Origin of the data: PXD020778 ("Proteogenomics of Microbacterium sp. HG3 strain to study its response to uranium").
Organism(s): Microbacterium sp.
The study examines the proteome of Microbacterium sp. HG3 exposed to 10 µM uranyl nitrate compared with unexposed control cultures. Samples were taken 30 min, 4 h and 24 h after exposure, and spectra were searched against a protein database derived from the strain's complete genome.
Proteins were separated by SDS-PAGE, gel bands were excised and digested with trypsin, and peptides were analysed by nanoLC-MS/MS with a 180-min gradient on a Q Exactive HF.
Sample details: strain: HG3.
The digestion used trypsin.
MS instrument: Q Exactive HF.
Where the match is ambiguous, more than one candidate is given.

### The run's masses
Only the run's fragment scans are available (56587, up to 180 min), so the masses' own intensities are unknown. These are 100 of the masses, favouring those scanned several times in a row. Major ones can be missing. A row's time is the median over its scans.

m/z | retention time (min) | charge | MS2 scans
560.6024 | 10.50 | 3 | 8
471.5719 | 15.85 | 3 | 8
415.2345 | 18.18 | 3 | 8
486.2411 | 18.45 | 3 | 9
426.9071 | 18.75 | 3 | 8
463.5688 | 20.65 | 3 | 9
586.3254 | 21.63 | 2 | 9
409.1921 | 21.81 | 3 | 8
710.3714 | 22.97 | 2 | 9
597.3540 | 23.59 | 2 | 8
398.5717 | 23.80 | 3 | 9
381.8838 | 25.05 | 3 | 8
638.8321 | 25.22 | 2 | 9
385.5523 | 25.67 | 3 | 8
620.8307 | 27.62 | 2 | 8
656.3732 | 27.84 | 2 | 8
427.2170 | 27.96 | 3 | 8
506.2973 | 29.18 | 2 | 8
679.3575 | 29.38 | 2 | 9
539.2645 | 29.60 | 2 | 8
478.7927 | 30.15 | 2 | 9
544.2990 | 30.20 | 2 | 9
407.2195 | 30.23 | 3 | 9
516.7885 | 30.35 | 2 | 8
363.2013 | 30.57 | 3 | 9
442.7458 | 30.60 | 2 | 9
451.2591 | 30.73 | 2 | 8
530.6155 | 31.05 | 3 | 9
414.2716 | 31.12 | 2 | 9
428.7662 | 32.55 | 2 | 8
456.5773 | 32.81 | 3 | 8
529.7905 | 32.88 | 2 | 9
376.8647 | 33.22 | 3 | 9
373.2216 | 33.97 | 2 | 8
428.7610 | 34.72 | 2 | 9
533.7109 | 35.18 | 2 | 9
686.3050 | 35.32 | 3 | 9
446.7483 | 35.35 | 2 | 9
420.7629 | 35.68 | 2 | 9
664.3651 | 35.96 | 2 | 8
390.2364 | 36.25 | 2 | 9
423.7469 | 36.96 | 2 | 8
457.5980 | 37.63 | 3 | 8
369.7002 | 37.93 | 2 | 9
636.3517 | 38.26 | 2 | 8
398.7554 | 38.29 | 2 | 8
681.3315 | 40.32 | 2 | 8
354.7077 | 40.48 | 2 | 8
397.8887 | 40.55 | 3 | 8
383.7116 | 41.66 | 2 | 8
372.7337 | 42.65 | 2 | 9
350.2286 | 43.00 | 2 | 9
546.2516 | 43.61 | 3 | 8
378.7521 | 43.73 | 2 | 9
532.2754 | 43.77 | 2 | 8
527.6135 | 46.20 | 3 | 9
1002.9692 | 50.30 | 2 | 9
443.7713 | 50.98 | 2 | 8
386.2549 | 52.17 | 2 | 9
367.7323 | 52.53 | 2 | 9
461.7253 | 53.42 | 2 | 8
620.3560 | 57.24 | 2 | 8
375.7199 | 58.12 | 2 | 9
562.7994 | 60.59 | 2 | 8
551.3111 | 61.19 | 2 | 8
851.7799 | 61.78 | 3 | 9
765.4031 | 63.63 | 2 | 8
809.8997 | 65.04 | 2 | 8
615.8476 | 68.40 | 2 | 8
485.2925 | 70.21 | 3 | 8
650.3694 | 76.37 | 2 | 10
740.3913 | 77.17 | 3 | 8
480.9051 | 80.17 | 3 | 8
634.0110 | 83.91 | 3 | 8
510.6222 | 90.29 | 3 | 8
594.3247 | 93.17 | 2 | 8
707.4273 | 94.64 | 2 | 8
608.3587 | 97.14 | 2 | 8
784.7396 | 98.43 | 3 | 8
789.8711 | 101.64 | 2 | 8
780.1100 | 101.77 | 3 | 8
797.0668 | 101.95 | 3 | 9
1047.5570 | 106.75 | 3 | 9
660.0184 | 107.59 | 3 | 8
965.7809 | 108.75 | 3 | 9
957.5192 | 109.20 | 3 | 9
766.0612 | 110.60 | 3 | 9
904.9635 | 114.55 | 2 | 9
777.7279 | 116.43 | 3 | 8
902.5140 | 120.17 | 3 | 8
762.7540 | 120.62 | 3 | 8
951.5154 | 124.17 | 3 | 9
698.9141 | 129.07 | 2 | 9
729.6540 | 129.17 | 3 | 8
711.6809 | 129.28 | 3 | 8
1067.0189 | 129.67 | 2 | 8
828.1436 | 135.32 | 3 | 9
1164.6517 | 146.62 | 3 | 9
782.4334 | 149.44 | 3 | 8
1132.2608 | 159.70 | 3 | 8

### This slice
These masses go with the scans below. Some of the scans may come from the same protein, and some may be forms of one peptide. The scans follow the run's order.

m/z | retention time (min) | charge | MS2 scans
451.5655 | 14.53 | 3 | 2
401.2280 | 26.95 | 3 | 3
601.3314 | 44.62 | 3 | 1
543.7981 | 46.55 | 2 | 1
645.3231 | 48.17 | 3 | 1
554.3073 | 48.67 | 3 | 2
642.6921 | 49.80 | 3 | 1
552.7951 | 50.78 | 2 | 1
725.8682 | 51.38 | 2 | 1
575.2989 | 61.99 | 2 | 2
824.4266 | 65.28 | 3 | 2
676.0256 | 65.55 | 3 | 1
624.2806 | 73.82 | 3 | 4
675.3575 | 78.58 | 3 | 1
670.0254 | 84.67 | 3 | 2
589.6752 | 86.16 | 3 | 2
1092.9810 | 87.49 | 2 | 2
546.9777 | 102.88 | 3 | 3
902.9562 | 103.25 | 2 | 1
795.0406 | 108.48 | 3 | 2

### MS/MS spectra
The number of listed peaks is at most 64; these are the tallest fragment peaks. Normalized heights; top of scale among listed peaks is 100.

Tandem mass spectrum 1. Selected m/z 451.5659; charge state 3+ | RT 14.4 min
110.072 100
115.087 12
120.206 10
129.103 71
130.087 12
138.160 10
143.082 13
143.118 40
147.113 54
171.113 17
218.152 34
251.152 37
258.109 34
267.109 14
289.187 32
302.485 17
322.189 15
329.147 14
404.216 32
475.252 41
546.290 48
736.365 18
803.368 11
Rank 1: VALHEADAAADAAK (99%)
Fragment assignments: H immonium (110.072), y1-H2O (129.103), y1 (147.113), y6 (546.290), y5 (475.252), a2 (143.118), LH internal (251.152), ADA internal (258.109), y2 (218.152), y4 (404.216), y3 (289.187), b7 (736.365), b2 (171.113), ALH internal (322.189), HE internal (267.109), ADAA internal (329.147), AA internal (143.082), AA-CO internal (115.087), y1-NH3 (130.087)

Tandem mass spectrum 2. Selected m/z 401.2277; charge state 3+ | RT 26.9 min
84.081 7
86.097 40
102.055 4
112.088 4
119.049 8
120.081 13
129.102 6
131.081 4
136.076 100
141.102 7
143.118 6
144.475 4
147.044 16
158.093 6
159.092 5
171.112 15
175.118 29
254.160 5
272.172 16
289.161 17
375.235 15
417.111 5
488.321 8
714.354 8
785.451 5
Rank 1: YPRPAEIVTR (85%)
Fragment assignments: Y immonium (136.076), L/I immonium (86.097), y1 (175.118), y3 (375.235), y4 (488.321), b6 (714.354), y1-NH3 (158.093), y7 (785.451), PR internal (254.160), E immonium (102.055), R-NH3 immonium (112.088)

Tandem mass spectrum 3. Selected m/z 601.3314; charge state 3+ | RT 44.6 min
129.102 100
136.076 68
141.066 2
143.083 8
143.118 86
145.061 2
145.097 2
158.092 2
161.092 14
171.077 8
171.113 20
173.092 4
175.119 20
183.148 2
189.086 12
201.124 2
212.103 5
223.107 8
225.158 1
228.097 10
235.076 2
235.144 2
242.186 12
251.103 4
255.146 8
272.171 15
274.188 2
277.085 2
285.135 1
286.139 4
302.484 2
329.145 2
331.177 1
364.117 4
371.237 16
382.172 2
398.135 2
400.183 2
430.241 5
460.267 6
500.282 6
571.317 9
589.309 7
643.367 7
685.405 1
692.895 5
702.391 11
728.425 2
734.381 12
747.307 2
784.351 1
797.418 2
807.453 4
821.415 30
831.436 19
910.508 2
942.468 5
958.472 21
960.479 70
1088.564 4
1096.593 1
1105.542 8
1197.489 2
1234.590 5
Rank 1: TSGTAVTASVLEVRPTGR (90%)
Fragment assignments: y1 (175.119), a2 (161.092), b2 (189.086), b3-H2O (228.097), b2-H2O (171.077), y12^2 (643.367), y13^2 (692.895), y4 (430.241), y16^2 (807.453), b5-H2O (400.183), y14^2 (728.425), y8-NH3 (910.508), y1-NH3 (158.092), y7-NH3 (797.418), b4-H2O (329.145), y6 (685.405), y10-NH3 (1096.593)
Likely also present: AVYSM[Oxidation]EFHSYAEVPR [z=3] - b2 (171.113), y2 (272.171), y4 (500.282), y5 (571.317), y6 (734.381), y7 (821.415), y8 (958.472), y9 (1105.542), y10 (1234.590)

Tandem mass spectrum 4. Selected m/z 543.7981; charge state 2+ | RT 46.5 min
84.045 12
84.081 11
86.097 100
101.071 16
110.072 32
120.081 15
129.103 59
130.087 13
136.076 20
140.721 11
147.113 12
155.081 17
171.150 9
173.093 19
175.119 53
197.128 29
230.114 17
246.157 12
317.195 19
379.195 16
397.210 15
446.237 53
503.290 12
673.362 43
Rank 1: QLATQVEAAR (99%)
Fragment assignments: L/I immonium (86.097), y1 (175.119), y4 (446.237), y6 (673.362), AT internal (173.093), y3 (317.195), AT-H2O internal (155.081), TQ internal (230.114), y7-NH3^2 (379.195), a1 (101.071), b4-NH3 (397.210), E-H2O immonium (84.045), y2 (246.157)

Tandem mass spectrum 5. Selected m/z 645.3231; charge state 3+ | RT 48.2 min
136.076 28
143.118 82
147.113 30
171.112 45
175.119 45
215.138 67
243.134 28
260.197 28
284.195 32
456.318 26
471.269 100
Rank 1: GIIANPNC[Carbamidomethyl]TTM[Oxidation]AAM[Oxidation]PVLK (90%)
Fragment assignments: a2 (143.118), b2 (171.112), b3 (284.195), y1 (147.113), y2 (260.197), y4 (456.318)

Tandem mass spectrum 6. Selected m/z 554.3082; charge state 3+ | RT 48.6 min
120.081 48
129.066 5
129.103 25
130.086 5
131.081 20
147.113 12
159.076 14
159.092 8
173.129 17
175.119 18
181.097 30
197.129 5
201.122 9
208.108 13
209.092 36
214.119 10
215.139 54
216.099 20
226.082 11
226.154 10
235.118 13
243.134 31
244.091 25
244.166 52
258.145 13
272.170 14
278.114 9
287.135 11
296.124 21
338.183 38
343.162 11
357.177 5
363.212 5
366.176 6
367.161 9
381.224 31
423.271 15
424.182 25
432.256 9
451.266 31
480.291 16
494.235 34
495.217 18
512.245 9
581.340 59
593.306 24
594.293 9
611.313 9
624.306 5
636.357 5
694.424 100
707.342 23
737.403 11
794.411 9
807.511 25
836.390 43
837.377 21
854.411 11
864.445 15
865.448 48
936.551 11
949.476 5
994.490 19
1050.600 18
Rank 1: QPSAGAVNEILTVHPK (99%)
Fragment assignments: y6 (694.424), y5 (581.340), LT internal (215.139), y2 (244.166), b9-H2O (836.390), TVH internal (338.183), b2-NH3 (209.092), b6-H2O (494.235), y3 (381.224), EI internal (243.134), LTVH internal (451.266), y7 (807.511), y1-H2O (129.103), b5-NH3 (424.182), NE internal (244.091), b7-H2O (593.306), b8-H2O (707.342), b9-NH3 (837.377), b3-NH3 (296.124), SA-CO internal (131.081), SAG internal (216.099), y9 (1050.600), b6-NH3 (495.217), TV-CO internal (173.129), y4 (480.291), SA internal (159.076), HP internal (235.118), b2-H2O (208.108), y1 (147.113), NE-H2O internal (226.082), SAGA internal (287.135), y8 (936.551), VNE internal (343.162), y2-H2O (226.154), VN internal (214.119), b7-NH3 (594.293), b7 (611.313), b6 (512.245), b4-NH3 (367.161), TV internal (201.122), b4-H2O (366.176), LT-H2O internal (197.129), AG internal (129.066), y1-NH3 (130.086), NEI internal (357.177), b10-H2O (949.476), y3-H2O (363.212)

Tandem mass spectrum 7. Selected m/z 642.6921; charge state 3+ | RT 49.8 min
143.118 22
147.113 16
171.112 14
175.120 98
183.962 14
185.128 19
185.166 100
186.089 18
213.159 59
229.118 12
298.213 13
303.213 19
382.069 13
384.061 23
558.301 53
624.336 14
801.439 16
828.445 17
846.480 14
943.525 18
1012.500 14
Rank 1: no peptide assigned

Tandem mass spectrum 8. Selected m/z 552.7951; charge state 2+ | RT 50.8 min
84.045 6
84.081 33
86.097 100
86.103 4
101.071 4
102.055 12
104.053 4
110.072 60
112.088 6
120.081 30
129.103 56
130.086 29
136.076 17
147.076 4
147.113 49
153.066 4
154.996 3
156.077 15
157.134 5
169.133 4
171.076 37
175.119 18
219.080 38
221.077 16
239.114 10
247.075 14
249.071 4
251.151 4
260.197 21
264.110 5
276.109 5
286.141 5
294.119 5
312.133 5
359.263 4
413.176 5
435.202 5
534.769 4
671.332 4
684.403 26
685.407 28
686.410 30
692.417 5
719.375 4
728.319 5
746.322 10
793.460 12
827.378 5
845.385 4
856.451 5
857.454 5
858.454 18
Rank 1: SSHTWFVLK (99%)
Fragment assignments: L/I immonium (86.097), H immonium (110.072), y1-H2O (129.103), y1 (147.113), K-NH3 immonium (84.081), F immonium (120.081), y1-NH3 (130.086), y2 (260.197), y6 (793.460), HT internal (239.114), b6 (746.322), b3 (312.133), b3-H2O (294.119), b4 (413.176), b6-H2O (728.319), y5 (692.417), b7-H2O (827.378), TWF internal (435.202), a2 (147.076), y3 (359.263), b7 (845.385)

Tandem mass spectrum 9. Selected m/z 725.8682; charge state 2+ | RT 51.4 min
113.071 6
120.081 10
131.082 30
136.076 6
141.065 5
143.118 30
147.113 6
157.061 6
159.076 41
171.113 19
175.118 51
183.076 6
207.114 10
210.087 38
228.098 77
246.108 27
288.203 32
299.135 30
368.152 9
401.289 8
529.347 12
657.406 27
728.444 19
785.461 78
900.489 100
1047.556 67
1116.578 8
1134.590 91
Rank 1: ASSASFDGAQQILR (99%)
Fragment assignments: y8 (900.489), y10 (1134.590), y7 (785.461), b3-H2O (228.098), y9 (1047.556), y1 (175.118), b2 (159.076), y2 (288.203), a2 (131.082), b4-H2O (299.135), b3 (246.108), y5 (657.406), y6 (728.444), y4 (529.347), F immonium (120.081), y10-H2O (1116.578), y3 (401.289), b2-H2O (141.065)

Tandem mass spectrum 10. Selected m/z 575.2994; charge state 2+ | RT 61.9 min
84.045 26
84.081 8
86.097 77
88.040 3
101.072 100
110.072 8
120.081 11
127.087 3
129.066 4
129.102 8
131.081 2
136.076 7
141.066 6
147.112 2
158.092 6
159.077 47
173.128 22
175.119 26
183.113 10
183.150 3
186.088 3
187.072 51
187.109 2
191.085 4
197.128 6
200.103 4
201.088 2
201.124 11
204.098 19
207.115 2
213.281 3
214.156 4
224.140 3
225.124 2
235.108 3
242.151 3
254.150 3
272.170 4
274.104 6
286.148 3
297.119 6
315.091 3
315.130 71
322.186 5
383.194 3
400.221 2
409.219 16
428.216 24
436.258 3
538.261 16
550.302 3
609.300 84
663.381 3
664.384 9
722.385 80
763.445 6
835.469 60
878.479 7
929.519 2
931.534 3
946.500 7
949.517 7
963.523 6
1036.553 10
Rank 1: DAQLIAESFR (99%)
Fragment assignments: Q immonium (101.072), y5 (609.300), y6 (722.385), L/I immonium (86.097), b3 (315.130), y7 (835.469), b2 (187.072), a2 (159.077), E-H2O immonium (84.045), y1 (175.119), b4 (428.216), y4 (538.261), y3 (409.219), F immonium (120.081), y8-NH3 (946.500), b3-H2O (297.119), y1-NH3 (158.092), y8 (963.523), y2 (322.186), QL-CO internal (214.156), AQ internal (200.103), a1 (88.040), QL internal (242.151), SF internal (235.108), AE internal (201.088), SF-CO internal (207.115), a4 (400.221)

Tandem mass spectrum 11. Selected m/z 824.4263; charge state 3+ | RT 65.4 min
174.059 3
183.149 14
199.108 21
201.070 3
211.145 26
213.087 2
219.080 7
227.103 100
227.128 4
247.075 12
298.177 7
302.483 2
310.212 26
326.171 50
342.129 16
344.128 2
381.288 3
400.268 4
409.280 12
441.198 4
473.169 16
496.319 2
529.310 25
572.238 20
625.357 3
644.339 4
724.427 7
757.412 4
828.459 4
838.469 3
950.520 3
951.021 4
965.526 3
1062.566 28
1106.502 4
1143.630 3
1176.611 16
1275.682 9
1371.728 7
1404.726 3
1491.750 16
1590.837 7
Rank 1: MDPEVPLVVSEVNPHAIDERPK (99%)
Fragment assignments: PEV internal (326.171), y9 (1062.566), VPL internal (310.212), y4 (529.310), b5 (572.238), b4 (473.169), DPE internal (342.129), y13 (1491.750), y10 (1176.611), b2 (247.075), VPLV internal (409.280), y11 (1275.682), a2 (219.080), y14 (1590.837), y17^2 iso1 (951.021), DPEV internal (441.198), y6 (757.412), y5 (644.339), y7 (828.459), y3 (400.268), y12 (1404.726), y17^2 (950.520), PLVVSE internal (625.357), y8 (965.526), b3 (344.128)

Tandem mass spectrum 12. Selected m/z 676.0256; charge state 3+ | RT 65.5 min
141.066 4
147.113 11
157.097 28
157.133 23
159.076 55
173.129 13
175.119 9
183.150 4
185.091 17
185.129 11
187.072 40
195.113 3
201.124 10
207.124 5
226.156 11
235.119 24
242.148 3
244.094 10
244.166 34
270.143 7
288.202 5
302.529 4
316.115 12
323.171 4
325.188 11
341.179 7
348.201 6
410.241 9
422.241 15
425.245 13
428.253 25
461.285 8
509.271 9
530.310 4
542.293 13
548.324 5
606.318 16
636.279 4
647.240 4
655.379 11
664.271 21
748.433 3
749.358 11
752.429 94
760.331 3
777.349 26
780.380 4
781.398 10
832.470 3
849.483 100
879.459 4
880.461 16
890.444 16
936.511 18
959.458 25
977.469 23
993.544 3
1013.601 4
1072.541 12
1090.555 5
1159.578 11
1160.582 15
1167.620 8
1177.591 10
Rank 1: DAENPHILSLSPPLNPSPK (99%)
Fragment assignments: y8 (849.483), y7 (752.429), a2 (159.076), b2 (187.072), y2 (244.166), y3-H2O^2 (157.097), b7 (777.349), b9-H2O (959.458), y4 (428.253), PH internal (235.119), b9 (977.469), b6 (664.271), y9 (936.511), SP internal (185.091), b8 (890.444), PPLN internal (422.241), b11-H2O iso1 (1160.582), y8^2 (425.245), y5 (542.293), LS-CO internal (173.129), b3 (316.115), b10-H2O (1072.541), PLN internal (325.188), a7 (749.358), y1 (147.113), b11-H2O (1159.578), y6 (655.379), y2-H2O (226.156), EN internal (244.094), b11 (1177.591), LS internal (201.124), y4-H2O (410.241), PLNPS internal (509.271), PHIL internal (461.285), PHI internal (348.201), b10 (1090.555), PH-CO internal (207.124), a6 (636.279), b6-NH3 (647.240), PP internal (195.113), b7-NH3 (760.331)

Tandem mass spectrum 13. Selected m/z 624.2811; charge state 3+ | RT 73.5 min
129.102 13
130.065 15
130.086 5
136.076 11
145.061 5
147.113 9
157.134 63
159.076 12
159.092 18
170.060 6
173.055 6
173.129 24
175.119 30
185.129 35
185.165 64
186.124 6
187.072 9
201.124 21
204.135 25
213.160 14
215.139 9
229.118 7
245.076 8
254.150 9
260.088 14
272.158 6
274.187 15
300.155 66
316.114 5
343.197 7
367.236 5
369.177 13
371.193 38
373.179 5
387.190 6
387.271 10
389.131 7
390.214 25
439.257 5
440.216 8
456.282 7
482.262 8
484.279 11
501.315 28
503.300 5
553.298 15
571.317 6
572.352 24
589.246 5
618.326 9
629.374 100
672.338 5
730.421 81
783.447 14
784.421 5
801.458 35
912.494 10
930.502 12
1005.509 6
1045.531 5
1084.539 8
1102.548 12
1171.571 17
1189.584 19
Rank 1: no confident match
Some peaks fit a peptide that may have been co-isolated: ALDALSLSGDEATGANIVR [z=3] - y1 (175.119), b2 (185.129), y2 (274.187), b3 (300.155), b4 (371.193), y3 (387.271), b5 (484.279), y4 (501.315), y5 (572.352), y6 (629.374), y7 (730.421), y8 (801.458), y9 (930.502), y10 (1045.531), y11 (1102.548), y12 (1189.584)

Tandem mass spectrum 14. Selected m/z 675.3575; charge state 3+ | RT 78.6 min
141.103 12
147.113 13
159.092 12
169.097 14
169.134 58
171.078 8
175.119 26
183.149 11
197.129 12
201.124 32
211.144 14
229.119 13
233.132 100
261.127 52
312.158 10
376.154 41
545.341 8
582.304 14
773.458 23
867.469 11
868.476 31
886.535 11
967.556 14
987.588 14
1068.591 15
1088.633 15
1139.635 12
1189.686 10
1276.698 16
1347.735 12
Rank 1: M[Oxidation]LDISTASTTTLIDRLEK (99%)
Fragment assignments: a2 (233.132), b2 (261.127), b3 (376.154), IS internal (201.124), y6 (773.458), y11 (1276.698), y9 (1088.633), y8 (987.588), LD internal (229.119), y1 (147.113), b2-CH4SO (197.129), y12 (1347.735), y7 (886.535), b3-CH4SO (312.158), y10 (1189.686), y4 (545.341)

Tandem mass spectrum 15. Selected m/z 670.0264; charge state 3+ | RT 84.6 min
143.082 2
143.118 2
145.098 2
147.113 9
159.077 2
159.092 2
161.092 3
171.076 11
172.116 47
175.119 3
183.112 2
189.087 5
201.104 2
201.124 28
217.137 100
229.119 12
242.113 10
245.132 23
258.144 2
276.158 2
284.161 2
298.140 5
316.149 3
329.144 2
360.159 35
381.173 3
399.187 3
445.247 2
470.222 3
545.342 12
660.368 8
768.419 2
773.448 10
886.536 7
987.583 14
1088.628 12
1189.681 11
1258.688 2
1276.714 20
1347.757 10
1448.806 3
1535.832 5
Compared with scan 14, the neutral mass is about 15.99 Da lighter. The peaks in common include that scan's y4, y6, y7, y8, y9, y10, y11 and y12. Shifted by that mass: scan 14's b2 to 245.132, b3 to 360.159.
Rank 1: MLDISTASTTTLIDRLEK (99%)
Fragment assignments: a2 (217.137), b3 (360.159), IS internal (201.124), b2 (245.132), y11 (1276.714), y8 (987.583), LD internal (229.119), y9 (1088.628), y4 (545.342), y10 (1189.681), ST-H2O internal (171.076), y6 (773.448), y12 (1347.757), y1 (147.113), y5 (660.368), y7 (886.536), ST internal (189.087), DIS-H2O internal (298.140), y14 (1535.832), ST-CO internal (161.092), y13 (1448.806), DIS internal (316.149), y14^2 (768.419), y2-H2O (258.144), IS-H2O internal (183.112), y2 (276.158), AS internal (159.077)

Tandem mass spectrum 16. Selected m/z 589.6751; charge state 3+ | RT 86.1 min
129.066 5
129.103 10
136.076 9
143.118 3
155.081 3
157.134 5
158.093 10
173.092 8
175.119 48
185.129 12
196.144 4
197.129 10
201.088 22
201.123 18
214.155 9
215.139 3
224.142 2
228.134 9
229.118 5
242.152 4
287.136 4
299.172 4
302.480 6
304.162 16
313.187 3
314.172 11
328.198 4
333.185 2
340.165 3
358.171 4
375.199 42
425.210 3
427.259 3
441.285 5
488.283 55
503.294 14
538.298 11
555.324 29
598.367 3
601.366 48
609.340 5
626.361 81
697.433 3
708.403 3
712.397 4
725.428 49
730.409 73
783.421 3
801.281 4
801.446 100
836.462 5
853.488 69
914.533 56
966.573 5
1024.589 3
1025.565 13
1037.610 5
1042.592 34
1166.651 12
Rank 1: KGAALNAVQIAEILAER (99%)
Fragment assignments: y7 (801.446), b7 (626.361), y6 (730.409), b9 (853.488), y8 (914.533), y4 (488.283), b8 (725.428), y5 (601.366), y1 (175.119), y3 (375.199), y9 (1042.592), b6 (555.324), AE internal (201.088), y2 (304.162), y9-NH3 (1025.565), b12 (1166.651), AL internal (185.129), IAE internal (314.172), b6-NH3 (538.298), y1-NH3 (158.093), QI-CO internal (214.155), LN internal (228.134), AE-CO internal (173.092), GA internal (129.066), b10 (966.573), b9-NH3 (836.462), AL-CO internal (157.134), b5 (441.285), b7-NH3 (609.340), b11 (1037.610), y2-NH3 (287.136), y3-NH3 (358.171), QI internal (242.152), y6-H2O (712.397), ALN internal (299.172), b4 (328.198), QIA internal (313.187), a7 (598.367), b8-NH3 (708.403), IAEI internal (427.259), a8 (697.433)

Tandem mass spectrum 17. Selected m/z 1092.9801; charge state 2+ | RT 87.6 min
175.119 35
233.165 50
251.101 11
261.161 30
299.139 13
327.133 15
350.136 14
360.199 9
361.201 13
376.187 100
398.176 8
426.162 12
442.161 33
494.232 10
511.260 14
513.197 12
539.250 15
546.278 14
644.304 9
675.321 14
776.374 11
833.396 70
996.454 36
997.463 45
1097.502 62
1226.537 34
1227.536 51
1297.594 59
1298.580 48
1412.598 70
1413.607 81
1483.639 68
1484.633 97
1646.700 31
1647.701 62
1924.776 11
Rank 1: LFDYYADAETYGTENAWR (99%)
Fragment assignments: b3 (376.187), y13 iso1 (1484.633), y12 iso1 (1413.607), y12 (1412.598), y7 (833.396), y13 (1483.639), y9 (1097.502), y11 (1297.594), a2 (233.165), y8 iso1 (997.463), y8 (996.454), y1 (175.119), y10 (1226.537), DYY internal (442.161), y14 (1646.700), b2 (261.161), YY internal (327.133), b4 (539.250), y4 (546.278), y5 (675.321), YAD internal (350.136), YY-CO internal (299.139), y2 (361.201), DYYA internal (513.197), y6 (776.374), y16 (1924.776)

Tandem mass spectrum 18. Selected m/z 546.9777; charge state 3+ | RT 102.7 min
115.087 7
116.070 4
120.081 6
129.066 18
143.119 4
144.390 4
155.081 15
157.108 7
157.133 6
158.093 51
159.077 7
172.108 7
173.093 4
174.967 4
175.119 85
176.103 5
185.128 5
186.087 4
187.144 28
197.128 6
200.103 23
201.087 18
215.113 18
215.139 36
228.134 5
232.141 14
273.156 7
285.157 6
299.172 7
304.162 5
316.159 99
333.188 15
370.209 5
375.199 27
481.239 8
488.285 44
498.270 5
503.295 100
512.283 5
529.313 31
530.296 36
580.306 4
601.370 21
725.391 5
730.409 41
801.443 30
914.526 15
Against scan 16, this peptide measures about 128.09 Da lighter. Recurring here: that scan's y1, y2, y3, y4, y5, y6, y7 and y8. Moved by the same mass: that scan's b4 to 200.103 (b3 here), b7 to 498.270 (b6 here), b9 to 725.391 (b8 here).
Rank 1: GAALNAVQIAEILAER (99%)
Fragment assignments: y1 (175.119), y1-NH3 (158.093), y4 (488.285), y6 (730.409), y7 (801.443), y3 (375.199), b3 (200.103), y5 (601.370), AE internal (201.087), b2 (129.066), y8 (914.526), b6-NH3 (481.239), y1-H2O (157.108), a3 (172.108), ALN internal (299.172), NAV internal (285.157), AL-CO internal (157.133), b8 (725.391), AALN internal (370.209), LN internal (228.134), AL internal (185.128), y2 (304.162), b6 (498.270), AE-CO internal (173.093), b7-NH3 (580.306), NA internal (186.087)

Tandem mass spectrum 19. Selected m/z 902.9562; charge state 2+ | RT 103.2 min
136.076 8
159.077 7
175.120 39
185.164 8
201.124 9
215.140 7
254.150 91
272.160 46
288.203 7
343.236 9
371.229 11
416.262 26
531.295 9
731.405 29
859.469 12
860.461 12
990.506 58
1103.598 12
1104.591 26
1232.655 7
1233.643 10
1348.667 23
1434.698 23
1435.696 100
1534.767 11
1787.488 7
Rank 1: ASLVSDEIMQSIDQLR (99%)
Fragment assignments: b3-H2O (254.150), y8 (990.506), b3 (272.160), y1 (175.120), y6 (731.405), y3 (416.262), y12 (1434.698), y9 (1103.598), y7 (859.469), b4 (371.229), a4 (343.236), SL internal (201.124), y4 (531.295), b2 (159.077), y2 (288.203)

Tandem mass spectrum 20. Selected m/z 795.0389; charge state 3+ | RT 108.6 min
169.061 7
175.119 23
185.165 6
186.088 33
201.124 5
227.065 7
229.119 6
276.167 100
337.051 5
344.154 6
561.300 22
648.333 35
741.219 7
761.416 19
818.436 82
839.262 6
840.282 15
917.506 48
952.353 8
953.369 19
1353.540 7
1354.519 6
Rank 1: unidentified

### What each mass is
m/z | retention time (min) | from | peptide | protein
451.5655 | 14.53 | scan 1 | VALHEADAAADAAK | -
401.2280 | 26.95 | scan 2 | YPRPAEIVTR | -
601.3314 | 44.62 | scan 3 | TSGTAVTASVLEVRPTGR | -
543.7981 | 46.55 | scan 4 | QLATQVEAAR | -
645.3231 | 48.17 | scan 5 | GIIANPNC[Carbamidomethyl]TTM[Oxidation]AAM[Oxidation]PVLK | Aspartate-semialdehyde dehydrogenase (A0ACD4B3T0)
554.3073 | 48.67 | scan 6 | QPSAGAVNEILTVHPK | sepF
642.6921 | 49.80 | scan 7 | unknown | -
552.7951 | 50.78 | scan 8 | SSHTWFVLK | a variant or close relative of Sulfurtransferase (A0ACD4BAV4)
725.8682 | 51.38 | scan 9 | ASSASFDGAQQILR | -
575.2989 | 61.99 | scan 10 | DAQLIAESFR | sepF
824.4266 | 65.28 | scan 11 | MDPEVPLVVSEVNPHAIDERPK | Aspartate-semialdehyde dehydrogenase (A0ACD4B3T0)
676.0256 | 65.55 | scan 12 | DAENPHILSLSPPLNPSPK | -
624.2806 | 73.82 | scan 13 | unknown | -
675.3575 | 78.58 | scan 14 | M[Oxidation]LDISTASTTTLIDRLEK | -
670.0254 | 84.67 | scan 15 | MLDISTASTTTLIDRLEK | -
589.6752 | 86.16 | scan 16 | KGAALNAVQIAEILAER | Aspartate-semialdehyde dehydrogenase (A0ACD4B3T0)
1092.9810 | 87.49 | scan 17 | LFDYYADAETYGTENAWR | -
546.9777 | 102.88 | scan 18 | GAALNAVQIAEILAER | Aspartate-semialdehyde dehydrogenase (A0ACD4B3T0)
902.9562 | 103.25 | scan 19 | ASLVSDEIMQSIDQLR | -
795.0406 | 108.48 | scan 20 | unknown | -

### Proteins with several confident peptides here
- Scans 5, 11, 16 and 18: 4 peptides of Aspartate-semialdehyde dehydrogenase (NMQ05_13960, A0ACD4B3T0, Microbacterium maritypicum). These scans cover residues 106-145 and 335-351 of its 356 residues.
- Scans 6 and 10: 2 peptides of Cell division protein SepF (sepF, A0ACD4BAF6, Microbacterium maritypicum). These scans cover residues 58-73 and 77-86 of its 157 residues.